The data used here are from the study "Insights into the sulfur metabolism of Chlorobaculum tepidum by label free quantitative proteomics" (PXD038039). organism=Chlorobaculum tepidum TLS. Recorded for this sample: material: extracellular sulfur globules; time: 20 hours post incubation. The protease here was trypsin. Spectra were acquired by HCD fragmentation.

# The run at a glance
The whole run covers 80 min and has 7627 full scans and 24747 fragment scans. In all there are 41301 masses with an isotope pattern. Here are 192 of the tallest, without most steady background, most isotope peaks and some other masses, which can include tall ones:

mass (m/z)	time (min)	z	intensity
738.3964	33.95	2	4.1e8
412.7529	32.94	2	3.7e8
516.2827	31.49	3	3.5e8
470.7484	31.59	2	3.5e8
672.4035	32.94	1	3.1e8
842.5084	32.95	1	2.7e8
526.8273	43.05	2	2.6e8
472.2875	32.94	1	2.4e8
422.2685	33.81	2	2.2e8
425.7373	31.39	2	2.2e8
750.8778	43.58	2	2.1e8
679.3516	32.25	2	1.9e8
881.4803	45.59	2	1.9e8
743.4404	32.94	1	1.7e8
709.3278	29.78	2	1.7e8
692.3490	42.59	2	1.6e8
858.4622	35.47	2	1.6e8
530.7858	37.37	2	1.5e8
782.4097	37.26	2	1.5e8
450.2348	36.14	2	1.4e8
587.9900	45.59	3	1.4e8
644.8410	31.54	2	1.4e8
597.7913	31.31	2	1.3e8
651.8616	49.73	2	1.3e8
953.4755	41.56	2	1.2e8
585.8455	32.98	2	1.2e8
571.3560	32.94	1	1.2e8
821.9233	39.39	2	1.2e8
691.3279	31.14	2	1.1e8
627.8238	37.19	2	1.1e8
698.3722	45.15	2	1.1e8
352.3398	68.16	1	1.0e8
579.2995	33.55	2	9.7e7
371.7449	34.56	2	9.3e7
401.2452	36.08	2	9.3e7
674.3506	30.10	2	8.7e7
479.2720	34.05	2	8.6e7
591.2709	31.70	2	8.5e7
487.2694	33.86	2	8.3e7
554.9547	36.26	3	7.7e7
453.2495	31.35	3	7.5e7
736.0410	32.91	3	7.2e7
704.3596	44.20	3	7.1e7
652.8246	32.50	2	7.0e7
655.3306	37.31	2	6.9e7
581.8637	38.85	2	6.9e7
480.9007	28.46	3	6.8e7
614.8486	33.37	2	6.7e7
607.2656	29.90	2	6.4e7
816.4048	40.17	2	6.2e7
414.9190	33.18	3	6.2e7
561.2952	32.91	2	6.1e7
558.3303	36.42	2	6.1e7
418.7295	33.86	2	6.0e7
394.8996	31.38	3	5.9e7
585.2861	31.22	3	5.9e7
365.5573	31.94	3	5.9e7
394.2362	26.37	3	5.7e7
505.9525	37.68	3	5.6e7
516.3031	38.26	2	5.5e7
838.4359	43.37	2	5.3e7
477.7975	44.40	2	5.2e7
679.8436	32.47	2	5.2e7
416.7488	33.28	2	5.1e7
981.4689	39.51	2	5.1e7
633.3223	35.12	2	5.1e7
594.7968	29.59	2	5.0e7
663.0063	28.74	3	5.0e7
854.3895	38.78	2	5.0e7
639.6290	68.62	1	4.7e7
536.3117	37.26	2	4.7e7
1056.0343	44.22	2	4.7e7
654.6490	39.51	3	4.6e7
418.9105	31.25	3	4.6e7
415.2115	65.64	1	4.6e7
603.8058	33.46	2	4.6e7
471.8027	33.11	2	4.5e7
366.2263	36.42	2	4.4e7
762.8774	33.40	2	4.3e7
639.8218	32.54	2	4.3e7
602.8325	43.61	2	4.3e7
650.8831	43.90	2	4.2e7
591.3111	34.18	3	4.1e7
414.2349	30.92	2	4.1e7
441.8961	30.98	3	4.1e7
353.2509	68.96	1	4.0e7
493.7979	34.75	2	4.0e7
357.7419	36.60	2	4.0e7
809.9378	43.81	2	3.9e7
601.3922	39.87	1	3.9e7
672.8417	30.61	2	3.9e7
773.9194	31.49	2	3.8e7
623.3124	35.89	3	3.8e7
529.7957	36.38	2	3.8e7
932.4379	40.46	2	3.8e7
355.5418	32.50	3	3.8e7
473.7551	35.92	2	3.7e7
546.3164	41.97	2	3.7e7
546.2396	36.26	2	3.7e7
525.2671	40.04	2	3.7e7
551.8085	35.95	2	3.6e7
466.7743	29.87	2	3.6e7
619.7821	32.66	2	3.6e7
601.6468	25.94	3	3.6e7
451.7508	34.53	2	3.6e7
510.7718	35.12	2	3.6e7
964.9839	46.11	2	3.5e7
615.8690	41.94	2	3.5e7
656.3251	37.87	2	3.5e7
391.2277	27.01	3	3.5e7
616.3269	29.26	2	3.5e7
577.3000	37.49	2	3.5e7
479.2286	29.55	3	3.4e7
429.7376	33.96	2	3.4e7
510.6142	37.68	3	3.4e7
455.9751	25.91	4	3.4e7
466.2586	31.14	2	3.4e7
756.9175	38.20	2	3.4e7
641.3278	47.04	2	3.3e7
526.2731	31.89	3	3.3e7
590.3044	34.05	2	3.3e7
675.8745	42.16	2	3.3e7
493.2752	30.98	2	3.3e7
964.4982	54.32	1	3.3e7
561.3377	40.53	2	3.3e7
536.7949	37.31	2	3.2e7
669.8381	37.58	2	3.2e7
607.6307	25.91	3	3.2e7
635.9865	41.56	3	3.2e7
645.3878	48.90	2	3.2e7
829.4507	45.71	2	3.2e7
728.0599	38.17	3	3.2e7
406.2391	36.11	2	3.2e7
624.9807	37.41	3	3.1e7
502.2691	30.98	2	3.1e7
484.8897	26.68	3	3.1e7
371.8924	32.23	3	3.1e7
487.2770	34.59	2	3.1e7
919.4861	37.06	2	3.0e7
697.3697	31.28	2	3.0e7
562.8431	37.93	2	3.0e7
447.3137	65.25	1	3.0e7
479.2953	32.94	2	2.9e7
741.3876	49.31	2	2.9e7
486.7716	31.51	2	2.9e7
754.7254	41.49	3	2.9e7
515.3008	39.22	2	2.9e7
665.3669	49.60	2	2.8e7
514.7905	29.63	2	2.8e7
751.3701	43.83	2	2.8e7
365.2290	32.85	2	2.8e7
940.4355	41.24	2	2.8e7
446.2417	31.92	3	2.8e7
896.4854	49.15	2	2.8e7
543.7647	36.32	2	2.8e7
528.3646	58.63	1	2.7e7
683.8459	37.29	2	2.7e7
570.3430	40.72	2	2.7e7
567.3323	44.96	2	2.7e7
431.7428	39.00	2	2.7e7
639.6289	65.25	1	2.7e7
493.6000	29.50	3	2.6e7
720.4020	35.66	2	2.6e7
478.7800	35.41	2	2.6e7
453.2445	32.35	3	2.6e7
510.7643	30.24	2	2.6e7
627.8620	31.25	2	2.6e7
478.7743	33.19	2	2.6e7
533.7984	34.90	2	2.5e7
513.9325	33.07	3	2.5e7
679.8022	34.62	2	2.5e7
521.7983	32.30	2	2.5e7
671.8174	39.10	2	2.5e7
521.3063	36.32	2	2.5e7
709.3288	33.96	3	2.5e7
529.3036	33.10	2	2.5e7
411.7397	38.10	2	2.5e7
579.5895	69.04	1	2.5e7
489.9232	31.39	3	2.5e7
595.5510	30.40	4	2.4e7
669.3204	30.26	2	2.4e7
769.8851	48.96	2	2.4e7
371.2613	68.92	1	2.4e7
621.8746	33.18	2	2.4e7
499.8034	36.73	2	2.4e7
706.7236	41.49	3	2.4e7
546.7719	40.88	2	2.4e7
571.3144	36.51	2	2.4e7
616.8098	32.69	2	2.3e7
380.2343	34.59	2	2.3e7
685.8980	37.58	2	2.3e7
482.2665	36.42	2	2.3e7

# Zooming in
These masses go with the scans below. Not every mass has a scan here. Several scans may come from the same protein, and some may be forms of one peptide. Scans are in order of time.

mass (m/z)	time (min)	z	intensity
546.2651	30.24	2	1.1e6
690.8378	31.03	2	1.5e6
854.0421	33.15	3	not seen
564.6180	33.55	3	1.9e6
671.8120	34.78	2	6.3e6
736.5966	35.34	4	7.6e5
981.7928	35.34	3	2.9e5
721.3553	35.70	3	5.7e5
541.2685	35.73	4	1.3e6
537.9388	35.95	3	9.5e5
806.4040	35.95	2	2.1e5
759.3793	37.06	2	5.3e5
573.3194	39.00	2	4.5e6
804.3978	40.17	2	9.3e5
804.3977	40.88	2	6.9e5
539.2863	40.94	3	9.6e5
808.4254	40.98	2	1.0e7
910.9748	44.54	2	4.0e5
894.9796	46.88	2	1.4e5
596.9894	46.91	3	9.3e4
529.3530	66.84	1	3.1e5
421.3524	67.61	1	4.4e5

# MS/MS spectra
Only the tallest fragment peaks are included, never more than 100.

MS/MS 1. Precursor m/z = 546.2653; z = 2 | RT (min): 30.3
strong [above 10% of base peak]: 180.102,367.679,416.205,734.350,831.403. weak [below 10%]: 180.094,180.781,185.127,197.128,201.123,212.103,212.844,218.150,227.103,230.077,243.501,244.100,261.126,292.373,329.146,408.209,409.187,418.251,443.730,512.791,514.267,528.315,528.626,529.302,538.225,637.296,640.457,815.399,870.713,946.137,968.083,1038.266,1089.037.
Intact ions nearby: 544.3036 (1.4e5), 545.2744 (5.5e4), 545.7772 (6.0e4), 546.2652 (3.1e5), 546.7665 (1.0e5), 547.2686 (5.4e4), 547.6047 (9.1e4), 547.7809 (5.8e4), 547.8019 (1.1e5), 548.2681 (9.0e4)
Interpretation: IM(+15.99)PPVEAM(+31.99)R
Match probability: 85%
Protein: Isocitrate dehydrogenase [NADP] (icd, Q8KFH5)
Peaks accounted for: 409.187 (y3) | 538.225 (y4) | 637.296 (y5) | 734.350 (y6) | 367.679 (y6++) | 831.403 (y7) | 416.205 (y7++) | 261.126 (b2) | 197.128 (b2-CH4SO) | 514.267 (p-CH4SO++)

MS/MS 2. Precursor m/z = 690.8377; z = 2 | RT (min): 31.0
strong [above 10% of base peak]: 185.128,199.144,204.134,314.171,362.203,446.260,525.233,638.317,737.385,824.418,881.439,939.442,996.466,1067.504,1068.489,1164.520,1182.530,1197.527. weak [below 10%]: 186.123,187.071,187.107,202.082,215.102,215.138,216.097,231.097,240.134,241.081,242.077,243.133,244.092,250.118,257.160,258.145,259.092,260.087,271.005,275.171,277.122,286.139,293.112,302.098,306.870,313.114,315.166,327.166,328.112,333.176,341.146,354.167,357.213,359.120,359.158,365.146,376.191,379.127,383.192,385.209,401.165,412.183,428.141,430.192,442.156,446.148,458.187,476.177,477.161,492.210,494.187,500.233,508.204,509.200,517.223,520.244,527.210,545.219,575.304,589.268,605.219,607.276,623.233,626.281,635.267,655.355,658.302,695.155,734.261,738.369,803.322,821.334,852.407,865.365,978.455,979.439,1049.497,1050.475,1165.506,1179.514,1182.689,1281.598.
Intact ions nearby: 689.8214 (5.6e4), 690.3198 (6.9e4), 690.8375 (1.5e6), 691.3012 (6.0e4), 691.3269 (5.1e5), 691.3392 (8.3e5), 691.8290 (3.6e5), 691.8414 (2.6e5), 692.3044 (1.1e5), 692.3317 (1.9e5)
Interpretation: VVDADGSVLM(+31.99)SQK
Match probability: 90%
Protein: Isocitrate dehydrogenase [NADP] (icd, Q8KFH5)
Peaks accounted for: 275.171 (y2) | 362.203 (y3) | 525.233 (y4) | 638.317 (y5) | 737.385 (y6) | 824.418 (y7) | 881.439 (y8) | 996.466 (y9) | 1067.504 (y10) | 1182.530 (y11) | 1281.598 (y12) | 199.144 (b2) | 314.171 (b3) | 385.209 (b4) | 500.233 (b5) | 257.160 (y2-H2O) | 258.145 (y2-NH3) | 508.204 (y4-NH3) | 978.455 (y9-H2O) | 979.439 (y9-NH3) | 1049.497 (y10-H2O) | 1050.475 (y10-NH3) | 1164.520 (y11-H2O) | 1165.506 (y11-NH3) | 626.281 (b7-H2O) | 357.213 (a4) | 187.071 (int DA) | 187.107 (int SV) | 215.102 (int VD) | 216.097 (int SQ) | 242.077 (int DGS-H2O) | 244.092 (int ADG) | 260.087 (int DGS) | 277.122 (int LM(+31.99)) | 286.139 (int VDA) | 302.098 (int DAD) | 359.120 (int DADG) | 359.158 (int DGSV) | 376.191 (int VLM(+31.99)) | 379.127 (int M(+31.99)SQ) | 401.165 (int VDAD) | 492.210 (int LM(+31.99)SQ)

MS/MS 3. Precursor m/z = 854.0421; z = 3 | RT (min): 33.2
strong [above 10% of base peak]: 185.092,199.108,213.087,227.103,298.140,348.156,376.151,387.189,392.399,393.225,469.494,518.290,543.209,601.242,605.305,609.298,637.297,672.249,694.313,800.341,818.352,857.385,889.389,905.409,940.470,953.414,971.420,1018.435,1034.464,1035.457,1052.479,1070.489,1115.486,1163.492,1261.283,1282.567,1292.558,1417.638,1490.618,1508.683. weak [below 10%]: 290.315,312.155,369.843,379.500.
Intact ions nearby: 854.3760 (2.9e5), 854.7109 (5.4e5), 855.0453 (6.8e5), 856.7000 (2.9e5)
Interpretation: ELQEHGYNVPDYPEAPSNDEEK
Match probability: 90%
Protein: Isocitrate dehydrogenase [NADP] (icd, Q8KFH5)
Peaks accounted for: 818.352 (y7) | 889.389 (y8) | 1018.435 (y9) | 1115.486 (y10) | 1490.618 (y13) | 637.297 (b5) | 694.313 (b6) | 857.385 (b7) | 971.420 (b8) | 1070.489 (b9) | 1282.567 (b11) | 387.189 (y3-H2O) | 800.341 (y7-H2O) | 953.414 (b8-H2O) | 1052.479 (b9-H2O) | 609.298 (a5) | 185.092 (int PS) | 199.108 (int PE-CO) | 213.087 (int PD) | 227.103 (int PE) | 298.140 (int PEA) | 312.155 (int VPD) | 376.151 (int PDY) | 672.249 (int PSNDEE)

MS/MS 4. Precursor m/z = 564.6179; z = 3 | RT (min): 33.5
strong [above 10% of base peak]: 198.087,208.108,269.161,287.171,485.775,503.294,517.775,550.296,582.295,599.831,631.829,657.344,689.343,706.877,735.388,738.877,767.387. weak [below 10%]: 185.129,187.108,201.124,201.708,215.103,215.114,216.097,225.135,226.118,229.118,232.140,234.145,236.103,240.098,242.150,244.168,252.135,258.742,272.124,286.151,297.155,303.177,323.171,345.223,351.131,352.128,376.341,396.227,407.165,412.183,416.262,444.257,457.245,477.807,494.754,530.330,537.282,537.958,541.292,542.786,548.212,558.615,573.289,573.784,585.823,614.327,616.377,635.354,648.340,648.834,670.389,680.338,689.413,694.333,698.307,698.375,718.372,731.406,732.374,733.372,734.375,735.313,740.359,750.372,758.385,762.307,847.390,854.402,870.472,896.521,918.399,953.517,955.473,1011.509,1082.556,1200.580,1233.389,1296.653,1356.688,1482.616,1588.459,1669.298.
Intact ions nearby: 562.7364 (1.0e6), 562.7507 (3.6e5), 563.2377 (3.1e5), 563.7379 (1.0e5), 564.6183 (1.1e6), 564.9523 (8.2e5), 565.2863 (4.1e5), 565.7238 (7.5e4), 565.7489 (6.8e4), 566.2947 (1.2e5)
Interpretation: GTGVDVEM(+15.99)RDISLAGR
Match probability: 99%
Protein: Isocitrate dehydrogenase [NADP] (icd, Q8KFH5)
Peaks accounted for: 232.140 (y2) | 303.177 (y3) | 416.262 (y4) | 503.294 (y5) | 616.377 (y6) | 731.406 (y7) | 444.257 (y8++) | 517.775 (y9++) | 582.295 (y10++) | 631.829 (y11++) | 689.343 (y12++) | 738.877 (y13++) | 767.387 (y14++) | 216.097 (b3) | 215.114 (y2-NH3) | 286.151 (y3-NH3) | 870.472 (y8-NH3) | 485.775 (y9-CH4SO++) | 550.296 (y10-CH4SO++) | 573.289 (y10-H2O++) | 573.784 (y10-NH3++) | 599.831 (y11-CH4SO++) | 657.344 (y12-CH4SO++) | 680.338 (y12-H2O++) | 706.877 (y13-CH4SO++) | 735.388 (y14-CH4SO++) | 758.385 (y14-H2O++) | 198.087 (b3-H2O) | 297.155 (b4-H2O) | 412.183 (b5-H2O) | 558.615 (p-H2O+++) | 185.129 (int LA) | 187.108 (int VD-CO) | 201.124 (int IS) | 215.103 (int VD) | 229.118 (int VE) | 242.150 (int LAG) | 272.124 (int GVD) | 548.212 (int EM(+15.99)RD)

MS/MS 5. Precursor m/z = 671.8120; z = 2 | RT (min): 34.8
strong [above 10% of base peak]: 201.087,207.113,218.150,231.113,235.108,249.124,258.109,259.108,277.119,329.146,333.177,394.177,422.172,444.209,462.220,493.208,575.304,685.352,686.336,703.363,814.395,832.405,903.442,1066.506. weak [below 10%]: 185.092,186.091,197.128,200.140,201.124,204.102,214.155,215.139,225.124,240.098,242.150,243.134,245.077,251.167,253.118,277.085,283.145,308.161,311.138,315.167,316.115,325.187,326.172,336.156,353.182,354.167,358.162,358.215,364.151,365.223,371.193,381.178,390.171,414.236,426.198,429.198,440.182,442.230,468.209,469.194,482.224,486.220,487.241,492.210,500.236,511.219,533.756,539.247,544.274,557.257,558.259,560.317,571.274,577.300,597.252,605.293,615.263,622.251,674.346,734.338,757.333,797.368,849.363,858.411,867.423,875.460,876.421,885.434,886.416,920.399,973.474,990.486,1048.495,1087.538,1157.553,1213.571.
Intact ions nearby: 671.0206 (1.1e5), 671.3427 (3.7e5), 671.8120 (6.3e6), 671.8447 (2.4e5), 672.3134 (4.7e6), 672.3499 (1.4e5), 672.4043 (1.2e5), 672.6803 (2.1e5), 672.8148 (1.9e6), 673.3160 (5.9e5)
Interpretation: EFYAEQIEDAK
Match probability: 99%
Protein: Isocitrate dehydrogenase [NADP] (icd, Q8KFH5)
Peaks accounted for: 218.150 (y2) | 333.177 (y3) | 462.220 (y4) | 575.304 (y5) | 703.363 (y6) | 832.405 (y7) | 903.442 (y8) | 1066.506 (y9) | 533.756 (y9++) | 1213.571 (y10) | 277.119 (b2) | 440.182 (b3) | 511.219 (b4) | 200.140 (y2-H2O) | 201.124 (y2-NH3) | 315.167 (y3-H2O) | 444.209 (y4-H2O) | 685.352 (y6-H2O) | 686.336 (y6-NH3) | 814.395 (y7-H2O) | 885.434 (y8-H2O) | 886.416 (y8-NH3) | 1048.495 (y9-H2O) | 259.108 (b2-H2O) | 422.172 (b3-H2O) | 493.208 (b4-H2O) | 622.251 (b5-H2O) | 249.124 (a2) | 201.087 (int AE) | 207.113 (int YA-CO) | 214.155 (int QI-CO) | 215.139 (int IE-CO) | 225.124 (int IE-H2O) | 235.108 (int YA) | 240.098 (int EQ-H2O) | 242.150 (int QI) | 243.134 (int IE) | 245.077 (int ED) | 258.109 (int EQ) | 283.145 (int FY-CO) | 311.138 (int FY) | 316.115 (int EDA) | 329.146 (int AEQ) | 353.182 (int EQI-H2O) | 358.162 (int IED) | 364.151 (int YAE) | 371.193 (int EQI) | 429.198 (int IEDA) | 442.230 (int AEQI) | 486.220 (int QIED) | 492.210 (int YAEQ) | 500.236 (int EQIE)

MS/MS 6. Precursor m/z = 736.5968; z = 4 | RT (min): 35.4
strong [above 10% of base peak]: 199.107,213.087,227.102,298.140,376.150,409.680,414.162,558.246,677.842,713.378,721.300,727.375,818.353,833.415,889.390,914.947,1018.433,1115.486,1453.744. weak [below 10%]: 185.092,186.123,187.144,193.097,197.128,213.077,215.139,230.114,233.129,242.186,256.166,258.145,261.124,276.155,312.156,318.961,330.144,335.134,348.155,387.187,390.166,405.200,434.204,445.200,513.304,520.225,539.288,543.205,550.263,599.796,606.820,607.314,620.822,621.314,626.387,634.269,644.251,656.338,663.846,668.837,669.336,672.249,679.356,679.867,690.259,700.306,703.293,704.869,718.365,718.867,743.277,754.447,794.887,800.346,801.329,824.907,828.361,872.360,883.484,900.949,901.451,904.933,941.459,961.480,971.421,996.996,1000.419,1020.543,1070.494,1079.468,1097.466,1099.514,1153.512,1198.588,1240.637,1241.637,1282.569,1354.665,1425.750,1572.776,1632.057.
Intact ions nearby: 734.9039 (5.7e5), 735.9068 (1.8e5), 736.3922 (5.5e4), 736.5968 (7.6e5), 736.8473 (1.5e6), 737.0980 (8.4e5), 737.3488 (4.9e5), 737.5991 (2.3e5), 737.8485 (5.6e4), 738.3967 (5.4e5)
Against scan 3, this peptide measures about 383.25 Da heavier. Recurring here: that scan's y7, y8, y9 and y10. Shifted by that mass: scan 3's b5 to 1020.543 (b9 here), b7 to 1240.637 (b11 here), b8 to 1354.665 (b12 here), b9 to 1453.744 (b13 here).
Interpretation: AAIKELQEHGYNVPDYPEAPSNDEEK
Match probability: 99%
Protein: Isocitrate dehydrogenase [NADP] (icd, Q8KFH5)
Peaks accounted for: 276.155 (y2) | 405.200 (y3) | 520.225 (y4) | 634.269 (y5) | 721.300 (y6) | 818.353 (y7) | 409.680 (y7++) | 889.390 (y8) | 445.200 (y8++) | 1018.433 (y9) | 1115.486 (y10) | 558.246 (y10++) | 256.166 (b3) | 513.304 (b5) | 626.387 (b6) | 754.447 (b7) | 883.484 (b8) | 1020.543 (b9) | 539.288 (b10++) | 1240.637 (b11) | 620.822 (b11++) | 1354.665 (b12) | 677.842 (b12++) | 1453.744 (b13) | 727.375 (b13++) | 833.415 (b15++) | 914.947 (b16++) | 258.145 (y2-H2O) | 387.187 (y3-H2O) | 703.293 (y6-H2O) | 800.346 (y7-H2O) | 801.329 (y7-NH3) | 872.360 (y8-NH3) | 1000.419 (y9-H2O) | 1097.466 (y10-H2O) | 668.837 (b12-H2O++) | 718.365 (b13-H2O++) | 718.867 (b13-NH3++) | 824.907 (b15-NH3++) | 1425.750 (a13) | 185.092 (int PS) | 197.128 (int VP) | 199.107 (int PE-CO) | 213.087 (int PD) | 227.102 (int PE) | 233.129 (int YP-CO) | 242.186 (int IK) | 261.124 (int YP) | 298.140 (int PEA) | 312.156 (int VPD) | 335.134 (int GYN) | 376.150 (int PDY) | 390.166 (int YPE) | 414.162 (int PSND) | 434.204 (int GYNV) | 543.205 (int PSNDE) | 672.249 (int PSNDEE) | 669.336 (b12-H2O++ iso1) | 1241.637 (b11 iso1)

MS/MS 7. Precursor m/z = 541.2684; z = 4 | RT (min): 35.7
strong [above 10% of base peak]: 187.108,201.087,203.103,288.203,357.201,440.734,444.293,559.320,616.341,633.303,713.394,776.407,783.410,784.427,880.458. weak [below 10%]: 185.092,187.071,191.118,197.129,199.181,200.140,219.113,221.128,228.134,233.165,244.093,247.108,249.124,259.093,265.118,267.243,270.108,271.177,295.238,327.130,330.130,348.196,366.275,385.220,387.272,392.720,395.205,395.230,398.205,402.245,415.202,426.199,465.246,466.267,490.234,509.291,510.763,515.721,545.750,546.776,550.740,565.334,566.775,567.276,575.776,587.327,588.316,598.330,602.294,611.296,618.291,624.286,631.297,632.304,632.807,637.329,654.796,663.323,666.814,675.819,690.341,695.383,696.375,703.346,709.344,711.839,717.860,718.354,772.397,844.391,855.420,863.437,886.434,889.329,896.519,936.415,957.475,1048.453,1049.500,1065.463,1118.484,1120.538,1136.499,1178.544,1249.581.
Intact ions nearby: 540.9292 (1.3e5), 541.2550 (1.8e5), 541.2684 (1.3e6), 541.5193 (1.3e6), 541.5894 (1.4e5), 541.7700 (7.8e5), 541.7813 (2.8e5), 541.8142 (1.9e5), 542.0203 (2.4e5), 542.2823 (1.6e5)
Interpretation: AEEYGSHDKTFIAPGDGVIR
Match probability: 99%
Protein: Isocitrate dehydrogenase [NADP] (icd, Q8KFH5)
Peaks accounted for: 288.203 (y2) | 387.272 (y3) | 444.293 (y4) | 559.320 (y5) | 616.341 (y6) | 713.394 (y7) | 357.201 (y7++) | 784.427 (y8) | 392.720 (y8++) | 201.087 (b2) | 330.130 (b3) | 889.329 (b8) | 1118.484 (b10) | 663.323 (b19+++) | 271.177 (y2-NH3) | 598.330 (y6-H2O) | 695.383 (y7-H2O) | 696.375 (y7-NH3) | 348.196 (y7-H2O++) | 550.740 (b10-H2O++) | 221.128 (int TF-CO) | 249.124 (int TF) | 259.093 (int EE) | 270.108 (int PGD) | 327.130 (int PGDG) | 426.199 (int PGDGV)

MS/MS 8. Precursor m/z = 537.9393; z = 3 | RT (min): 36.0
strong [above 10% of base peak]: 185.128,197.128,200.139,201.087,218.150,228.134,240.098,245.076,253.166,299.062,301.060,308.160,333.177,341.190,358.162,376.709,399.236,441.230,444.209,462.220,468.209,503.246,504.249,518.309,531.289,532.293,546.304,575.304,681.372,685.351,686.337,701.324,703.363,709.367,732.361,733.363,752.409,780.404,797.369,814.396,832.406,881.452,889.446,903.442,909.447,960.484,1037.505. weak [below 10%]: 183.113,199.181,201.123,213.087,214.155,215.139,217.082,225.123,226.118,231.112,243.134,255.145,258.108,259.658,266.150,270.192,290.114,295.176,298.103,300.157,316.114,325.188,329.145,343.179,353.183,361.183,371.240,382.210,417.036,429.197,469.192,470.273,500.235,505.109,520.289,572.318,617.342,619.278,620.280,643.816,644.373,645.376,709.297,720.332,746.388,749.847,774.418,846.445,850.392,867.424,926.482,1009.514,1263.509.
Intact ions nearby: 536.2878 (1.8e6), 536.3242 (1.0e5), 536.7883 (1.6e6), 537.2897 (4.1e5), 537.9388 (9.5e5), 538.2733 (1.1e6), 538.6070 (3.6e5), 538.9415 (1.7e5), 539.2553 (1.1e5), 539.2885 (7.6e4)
Against scan 5, this peptide measures about 269.19 Da heavier. Shared peaks include that scan's y2, y3, y4, y5, y6, y7 and y8. Shifted by that mass: that scan's b2 to 546.304 (b4 here), b3 to 709.367 (b5 here), b4 to 780.404 (b6 here).
Interpretation: LREFYAEQIEDAK
Match probability: 99%
Protein: Isocitrate dehydrogenase [NADP] (icd, Q8KFH5)
Peaks accounted for: 218.150 (y2) | 333.177 (y3) | 462.220 (y4) | 575.304 (y5) | 703.363 (y6) | 832.406 (y7) | 903.442 (y8) | 270.192 (b2) | 399.236 (b3) | 546.304 (b4) | 709.367 (b5) | 780.404 (b6) | 909.447 (b7) | 1037.505 (b8) | 200.139 (y2-H2O) | 201.123 (y2-NH3) | 444.209 (y4-H2O) | 685.351 (y6-H2O) | 686.337 (y6-NH3) | 343.179 (y6-H2O++) | 814.396 (y7-H2O) | 253.166 (b2-NH3) | 382.210 (b3-NH3) | 371.240 (a3) | 518.309 (a4) | 681.372 (a5) | 752.409 (a6) | 881.452 (a7) | 1009.514 (a8) | 201.087 (int AE) | 215.139 (int IE-CO) | 217.082 (int ED-CO) | 225.123 (int IE-H2O) | 240.098 (int EQ-H2O) | 243.134 (int IE) | 245.076 (int ED) | 258.108 (int EQ) | 298.103 (int EDA-H2O) | 316.114 (int EDA) | 329.145 (int AEQ) | 358.162 (int IED) | 429.197 (int IEDA) | 500.235 (int EQIE)

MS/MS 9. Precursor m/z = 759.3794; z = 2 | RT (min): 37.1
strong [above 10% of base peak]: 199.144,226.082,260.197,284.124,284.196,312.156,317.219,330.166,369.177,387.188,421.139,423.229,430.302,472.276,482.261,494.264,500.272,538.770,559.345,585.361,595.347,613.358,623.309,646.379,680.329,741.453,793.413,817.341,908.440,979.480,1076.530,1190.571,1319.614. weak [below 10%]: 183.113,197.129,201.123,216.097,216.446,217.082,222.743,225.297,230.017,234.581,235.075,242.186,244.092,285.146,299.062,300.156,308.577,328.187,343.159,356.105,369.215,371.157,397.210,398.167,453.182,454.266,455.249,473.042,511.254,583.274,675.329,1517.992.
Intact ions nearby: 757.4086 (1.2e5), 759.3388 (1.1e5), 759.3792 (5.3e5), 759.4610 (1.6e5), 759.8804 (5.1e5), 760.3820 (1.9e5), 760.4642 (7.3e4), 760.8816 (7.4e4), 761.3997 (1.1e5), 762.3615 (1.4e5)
Interpretation: VVENPADIGEAM(+31.99)LK
Match probability: 90%
Protein: Succinate--CoA ligase [ADP-forming] subunit alpha (sucD, Q8KFQ3)
Peaks accounted for: 260.197 (y2) | 423.229 (y3) | 494.264 (y4) | 623.309 (y5) | 680.329 (y6) | 793.413 (y7) | 397.210 (y7++) | 908.440 (y8) | 979.480 (y9) | 1076.530 (y10) | 538.770 (y10++) | 1190.571 (y11) | 1319.614 (y12) | 199.144 (b2) | 328.187 (b3) | 242.186 (y2-H2O) | 216.097 (int EN-CO) | 226.082 (int EN-H2O) | 235.075 (int AM(+31.99)) | 244.092 (int EN) | 284.124 (int PAD) | 300.156 (int ADI) | 343.159 (int VEN) | 398.167 (int NPAD) | 421.139 (int GEAM(+31.99)) | 583.274 (int PADIGE)

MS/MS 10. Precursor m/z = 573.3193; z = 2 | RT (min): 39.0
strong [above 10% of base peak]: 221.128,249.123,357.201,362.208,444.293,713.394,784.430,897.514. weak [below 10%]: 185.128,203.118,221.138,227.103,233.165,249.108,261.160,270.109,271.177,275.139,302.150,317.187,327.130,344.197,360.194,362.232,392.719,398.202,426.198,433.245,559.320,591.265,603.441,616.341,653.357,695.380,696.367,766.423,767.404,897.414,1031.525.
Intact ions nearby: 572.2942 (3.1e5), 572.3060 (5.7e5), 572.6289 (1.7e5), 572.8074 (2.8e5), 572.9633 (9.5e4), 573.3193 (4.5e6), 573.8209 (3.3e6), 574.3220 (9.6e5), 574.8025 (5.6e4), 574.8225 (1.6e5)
Against scan 7, the neutral mass is about 1016.42 Da lighter. Recurring here: that scan's y4, y5, y6, y7, y7++, y8 and y8++.
Interpretation: TFIAPGDGVIR
Match probability: 99%
Protein: Isocitrate dehydrogenase [NADP] (icd, Q8KFH5)
Peaks accounted for: 444.293 (y4) | 559.320 (y5) | 616.341 (y6) | 713.394 (y7) | 357.201 (y7++) | 784.430 (y8) | 392.719 (y8++) | 897.514 (y9) | 249.123 (b2) | 362.208 (b3) | 433.245 (b4) | 271.177 (y2-NH3) | 695.380 (y7-H2O) | 696.367 (y7-NH3) | 766.423 (y8-H2O) | 767.404 (y8-NH3) | 344.197 (b3-H2O) | 221.128 (a2) | 185.128 (int IA) | 233.165 (int FI-CO) | 261.160 (int FI) | 270.109 (int PGD) | 327.130 (int PGDG) | 426.198 (int PGDGV)

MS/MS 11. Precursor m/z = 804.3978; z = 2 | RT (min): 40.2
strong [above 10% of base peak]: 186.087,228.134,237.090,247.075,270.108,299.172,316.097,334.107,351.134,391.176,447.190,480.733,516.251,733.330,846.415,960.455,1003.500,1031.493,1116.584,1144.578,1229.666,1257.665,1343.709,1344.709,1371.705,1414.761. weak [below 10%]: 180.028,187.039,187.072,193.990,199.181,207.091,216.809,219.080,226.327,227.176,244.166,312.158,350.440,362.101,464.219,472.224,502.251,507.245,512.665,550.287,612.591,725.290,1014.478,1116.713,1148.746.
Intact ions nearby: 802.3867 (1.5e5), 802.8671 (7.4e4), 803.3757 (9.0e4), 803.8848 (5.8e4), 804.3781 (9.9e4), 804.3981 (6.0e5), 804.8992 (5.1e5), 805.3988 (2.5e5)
Interpretation: AM(+31.99)RPSGTLNAIINAM(+15.99)
Match probability: 85%
Protein: Isocitrate dehydrogenase [NADP] (icd, Q8KFH5)
Peaks accounted for: 237.090 (y2) | 351.134 (y3) | 464.219 (y4) | 391.176 (b3) | 733.330 (b7) | 846.415 (b8) | 960.455 (b9) | 480.733 (b9++) | 1031.493 (b10) | 516.251 (b10++) | 1144.578 (b11) | 1257.665 (b12) | 1371.705 (b13) | 219.080 (y2-H2O) | 334.107 (y3-NH3) | 447.190 (y4-NH3) | 507.245 (b10-H2O++) | 1003.500 (a10) | 1116.584 (a11) | 1229.666 (a12) | 1343.709 (a13) | 186.087 (int NA) | 199.181 (int II-CO) | 227.176 (int II) | 228.134 (int LN) | 299.172 (int LNA) | 1344.709 (a13 iso1)

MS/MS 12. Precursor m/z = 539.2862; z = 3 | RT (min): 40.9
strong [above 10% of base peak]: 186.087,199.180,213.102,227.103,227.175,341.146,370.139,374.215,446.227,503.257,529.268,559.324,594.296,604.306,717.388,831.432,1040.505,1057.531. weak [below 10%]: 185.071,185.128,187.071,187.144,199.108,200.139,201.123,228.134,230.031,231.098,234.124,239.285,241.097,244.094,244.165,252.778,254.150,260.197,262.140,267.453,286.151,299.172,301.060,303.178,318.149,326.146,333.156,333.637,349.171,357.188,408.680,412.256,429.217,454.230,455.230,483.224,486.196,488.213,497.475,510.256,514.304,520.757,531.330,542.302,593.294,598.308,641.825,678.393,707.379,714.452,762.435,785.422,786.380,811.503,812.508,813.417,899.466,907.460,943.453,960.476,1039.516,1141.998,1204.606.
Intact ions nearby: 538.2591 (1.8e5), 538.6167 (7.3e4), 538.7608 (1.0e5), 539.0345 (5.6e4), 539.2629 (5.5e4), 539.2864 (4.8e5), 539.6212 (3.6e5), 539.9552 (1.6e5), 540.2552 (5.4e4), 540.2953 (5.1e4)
Interpretation: IIANFPENLTEAQR
Match probability: 99%
Protein: Isocitrate dehydrogenase [NADP] (icd, Q8KFH5)
Peaks accounted for: 303.178 (y2) | 374.215 (y3) | 503.257 (y4) | 604.306 (y5) | 717.388 (y6) | 831.432 (y7) | 960.476 (y8) | 1057.531 (y9) | 529.268 (y9++) | 1204.606 (y10) | 227.175 (b2) | 412.256 (b4) | 559.324 (b5) | 785.422 (b7) | 899.466 (b8) | 286.151 (y2-NH3) | 357.188 (y3-NH3) | 813.417 (y7-H2O) | 943.453 (y8-NH3) | 1039.516 (y9-H2O) | 1040.505 (y9-NH3) | 520.757 (y9-NH3++) | 542.302 (b5-NH3) | 199.180 (a2) | 531.330 (a5) | 185.128 (int IA) | 186.087 (int AN) | 199.108 (int PE-CO) | 200.139 (int NL-CO) | 227.103 (int PE) | 228.134 (int NL) | 231.098 (int TE) | 244.094 (int EN) | 299.172 (int IAN) | 333.156 (int ANF) | 341.146 (int PEN) | 454.230 (int PENL) | 488.213 (int NFPE)

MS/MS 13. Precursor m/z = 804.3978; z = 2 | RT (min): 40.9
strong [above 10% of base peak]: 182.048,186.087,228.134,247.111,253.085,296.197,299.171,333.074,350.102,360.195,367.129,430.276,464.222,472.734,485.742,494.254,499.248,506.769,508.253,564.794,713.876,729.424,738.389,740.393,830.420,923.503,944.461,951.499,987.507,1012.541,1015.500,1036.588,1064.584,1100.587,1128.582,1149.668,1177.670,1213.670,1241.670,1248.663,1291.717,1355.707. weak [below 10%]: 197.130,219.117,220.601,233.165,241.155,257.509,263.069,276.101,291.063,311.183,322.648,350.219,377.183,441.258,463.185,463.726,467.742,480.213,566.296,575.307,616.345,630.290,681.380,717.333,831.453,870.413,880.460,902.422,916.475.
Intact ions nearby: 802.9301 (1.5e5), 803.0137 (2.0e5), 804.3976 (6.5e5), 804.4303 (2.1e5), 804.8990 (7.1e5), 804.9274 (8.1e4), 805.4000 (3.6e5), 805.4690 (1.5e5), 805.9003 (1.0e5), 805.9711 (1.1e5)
Interpretation: AM(+15.99)RPSGTLNAIINAM(+31.99)
Match probability: 75%
Next best: AMRP(+15.99)SGTLNAIINAM(+31.99), probability 15%
The fragments leave the site open.
Protein: Isocitrate dehydrogenase [NADP] (icd, Q8KFH5)
Peaks accounted for under the best match: 182.048 (y1) | 253.085 (y2) | 367.129 (y3) | 480.213 (y4) | 717.333 (b7) | 830.420 (b8) | 944.461 (b9) | 472.734 (b9++) | 1015.500 (b10) | 508.253 (b10++) | 1128.582 (b11) | 564.794 (b11++) | 1241.670 (b12) | 1355.707 (b13) | 713.876 (b14++) | 350.102 (y3-NH3) | 463.185 (y4-NH3) | 311.183 (b3-CH4SO) | 880.460 (b9-CH4SO) | 463.726 (b9-H2O++) | 464.222 (b9-NH3++) | 951.499 (b10-CH4SO) | 499.248 (b10-H2O++) | 1064.584 (b11-CH4SO) | 1177.670 (b12-CH4SO) | 1291.717 (b13-CH4SO) | 987.507 (a10) | 1100.587 (a11) | 1213.670 (a12) | 299.171 (int LNA)

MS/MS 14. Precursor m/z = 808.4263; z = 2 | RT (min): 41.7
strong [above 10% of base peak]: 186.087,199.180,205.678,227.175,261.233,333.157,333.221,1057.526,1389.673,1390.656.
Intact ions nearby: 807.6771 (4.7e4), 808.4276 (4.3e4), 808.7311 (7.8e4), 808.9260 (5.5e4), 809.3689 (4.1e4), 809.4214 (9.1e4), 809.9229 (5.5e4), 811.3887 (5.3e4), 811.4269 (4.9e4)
Interpretation: IIANFPENLTEAQR
Match probability: 60%
Protein: Isocitrate dehydrogenase [NADP] (icd, Q8KFH5), if the peptide is right
Peaks accounted for: 1057.526 (y9) | 1389.673 (y12) | 227.175 (b2) | 199.180 (a2) | 186.087 (int AN) | 333.157 (int ANF)

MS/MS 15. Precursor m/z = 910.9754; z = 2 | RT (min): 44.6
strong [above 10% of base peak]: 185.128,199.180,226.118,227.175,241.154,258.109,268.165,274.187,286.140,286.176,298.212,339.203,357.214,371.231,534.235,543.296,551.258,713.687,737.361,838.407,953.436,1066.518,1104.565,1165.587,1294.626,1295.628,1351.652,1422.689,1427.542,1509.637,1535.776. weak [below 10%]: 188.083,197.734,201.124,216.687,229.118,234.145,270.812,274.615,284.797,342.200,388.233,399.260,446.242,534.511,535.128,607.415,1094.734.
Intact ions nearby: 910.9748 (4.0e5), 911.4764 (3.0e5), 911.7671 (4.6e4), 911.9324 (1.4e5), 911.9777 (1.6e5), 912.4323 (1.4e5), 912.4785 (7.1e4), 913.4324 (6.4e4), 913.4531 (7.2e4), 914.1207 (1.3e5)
Interpretation: TALLAGEVIDTSVM(+31.99)NVR
Match probability: 90%
Protein: Isocitrate dehydrogenase [NADP] (icd, Q8KFH5)
Peaks accounted for: 274.187 (y2) | 388.233 (y3) | 551.258 (y4) | 737.361 (y6) | 838.407 (y7) | 953.436 (y8) | 1066.518 (y9) | 1165.587 (y10) | 1294.626 (y11) | 1351.652 (y12) | 1422.689 (y13) | 1535.776 (y14) | 286.176 (b3) | 399.260 (b4) | 534.235 (y4-NH3) | 268.165 (b3-H2O) | 185.128 (int AL) | 199.180 (int LL-CO) | 201.124 (int EV-CO) | 227.175 (int LL) | 229.118 (int EV) | 258.109 (int AGE) | 286.140 (int GEV) | 298.212 (int ALL) | 342.200 (int EVI) | 1295.628 (y11 iso1)

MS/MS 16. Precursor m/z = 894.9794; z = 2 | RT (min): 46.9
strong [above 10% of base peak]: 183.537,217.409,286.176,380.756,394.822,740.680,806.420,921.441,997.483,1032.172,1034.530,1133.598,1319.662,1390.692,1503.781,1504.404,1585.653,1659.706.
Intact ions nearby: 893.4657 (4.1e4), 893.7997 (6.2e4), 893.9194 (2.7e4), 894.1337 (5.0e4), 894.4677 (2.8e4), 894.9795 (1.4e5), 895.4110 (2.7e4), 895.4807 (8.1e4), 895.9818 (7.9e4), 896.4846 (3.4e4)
Relative to scan 15, the neutral mass is about 31.99 Da lighter. Recurring here: scan 15's b3. Moved by the same mass: that scan's y7 to 806.420, y8 to 921.441, y9 to 1034.530, y10 to 1133.598, y12 to 1319.662.
Interpretation: TALLAGEVIDTSVMNVR
Match probability: 90%
Protein: Isocitrate dehydrogenase [NADP] (icd, Q8KFH5)
Peaks accounted for: 806.420 (y7) | 921.441 (y8) | 1034.530 (y9) | 1133.598 (y10) | 1319.662 (y12) | 1390.692 (y13) | 1503.781 (y14) | 286.176 (b3)

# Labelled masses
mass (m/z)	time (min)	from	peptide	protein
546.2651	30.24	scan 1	IM(+15.99)PPVEAM(+31.99)R	icd
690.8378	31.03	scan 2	VVDADGSVLM(+31.99)SQK	icd
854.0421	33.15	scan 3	ELQEHGYNVPDYPEAPSNDEEK	icd
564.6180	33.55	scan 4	GTGVDVEM(+15.99)RDISLAGR	icd
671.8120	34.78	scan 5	EFYAEQIEDAK	icd
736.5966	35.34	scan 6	AAIKELQEHGYNVPDYPEAPSNDEEK	icd
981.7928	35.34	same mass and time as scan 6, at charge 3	AAIKELQEHGYNVPDYPEAPSNDEEK	icd
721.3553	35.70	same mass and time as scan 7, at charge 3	AEEYGSHDKTFIAPGDGVIR	icd
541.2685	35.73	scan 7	AEEYGSHDKTFIAPGDGVIR	icd
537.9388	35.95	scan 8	LREFYAEQIEDAK	icd
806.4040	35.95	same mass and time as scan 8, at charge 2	LREFYAEQIEDAK	icd
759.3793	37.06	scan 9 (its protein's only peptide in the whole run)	VVENPADIGEAM(+31.99)LK	sucD (rests on one peptide)
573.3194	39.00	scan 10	TFIAPGDGVIR	icd
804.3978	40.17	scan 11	AM(+31.99)RPSGTLNAIINAM(+15.99)	icd
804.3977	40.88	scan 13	AM(+15.99)RPSGTLNAIINAM(+31.99) (site uncertain)	icd
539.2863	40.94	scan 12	IIANFPENLTEAQR	icd
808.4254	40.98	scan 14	IIANFPENLTEAQR (uncertain)	icd, if the peptide is right
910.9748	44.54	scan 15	TALLAGEVIDTSVM(+31.99)NVR	icd
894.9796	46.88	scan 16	TALLAGEVIDTSVMNVR	icd
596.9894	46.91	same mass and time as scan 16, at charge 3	TALLAGEVIDTSVMNVR	icd
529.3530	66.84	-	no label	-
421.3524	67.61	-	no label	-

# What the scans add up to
- Scans 1, 2, 3, 4, 5, 6, 7, 8, 10, 11, 12, 13, 15 and 16: 12 peptides of Isocitrate dehydrogenase [NADP] (icd, Q8KFH5). These scans cover residues 33-62, 96-121, 215-231, 233-245, 418-450, 519-527 and 727-741 of its 741 residues. Scan 14 may belong here too.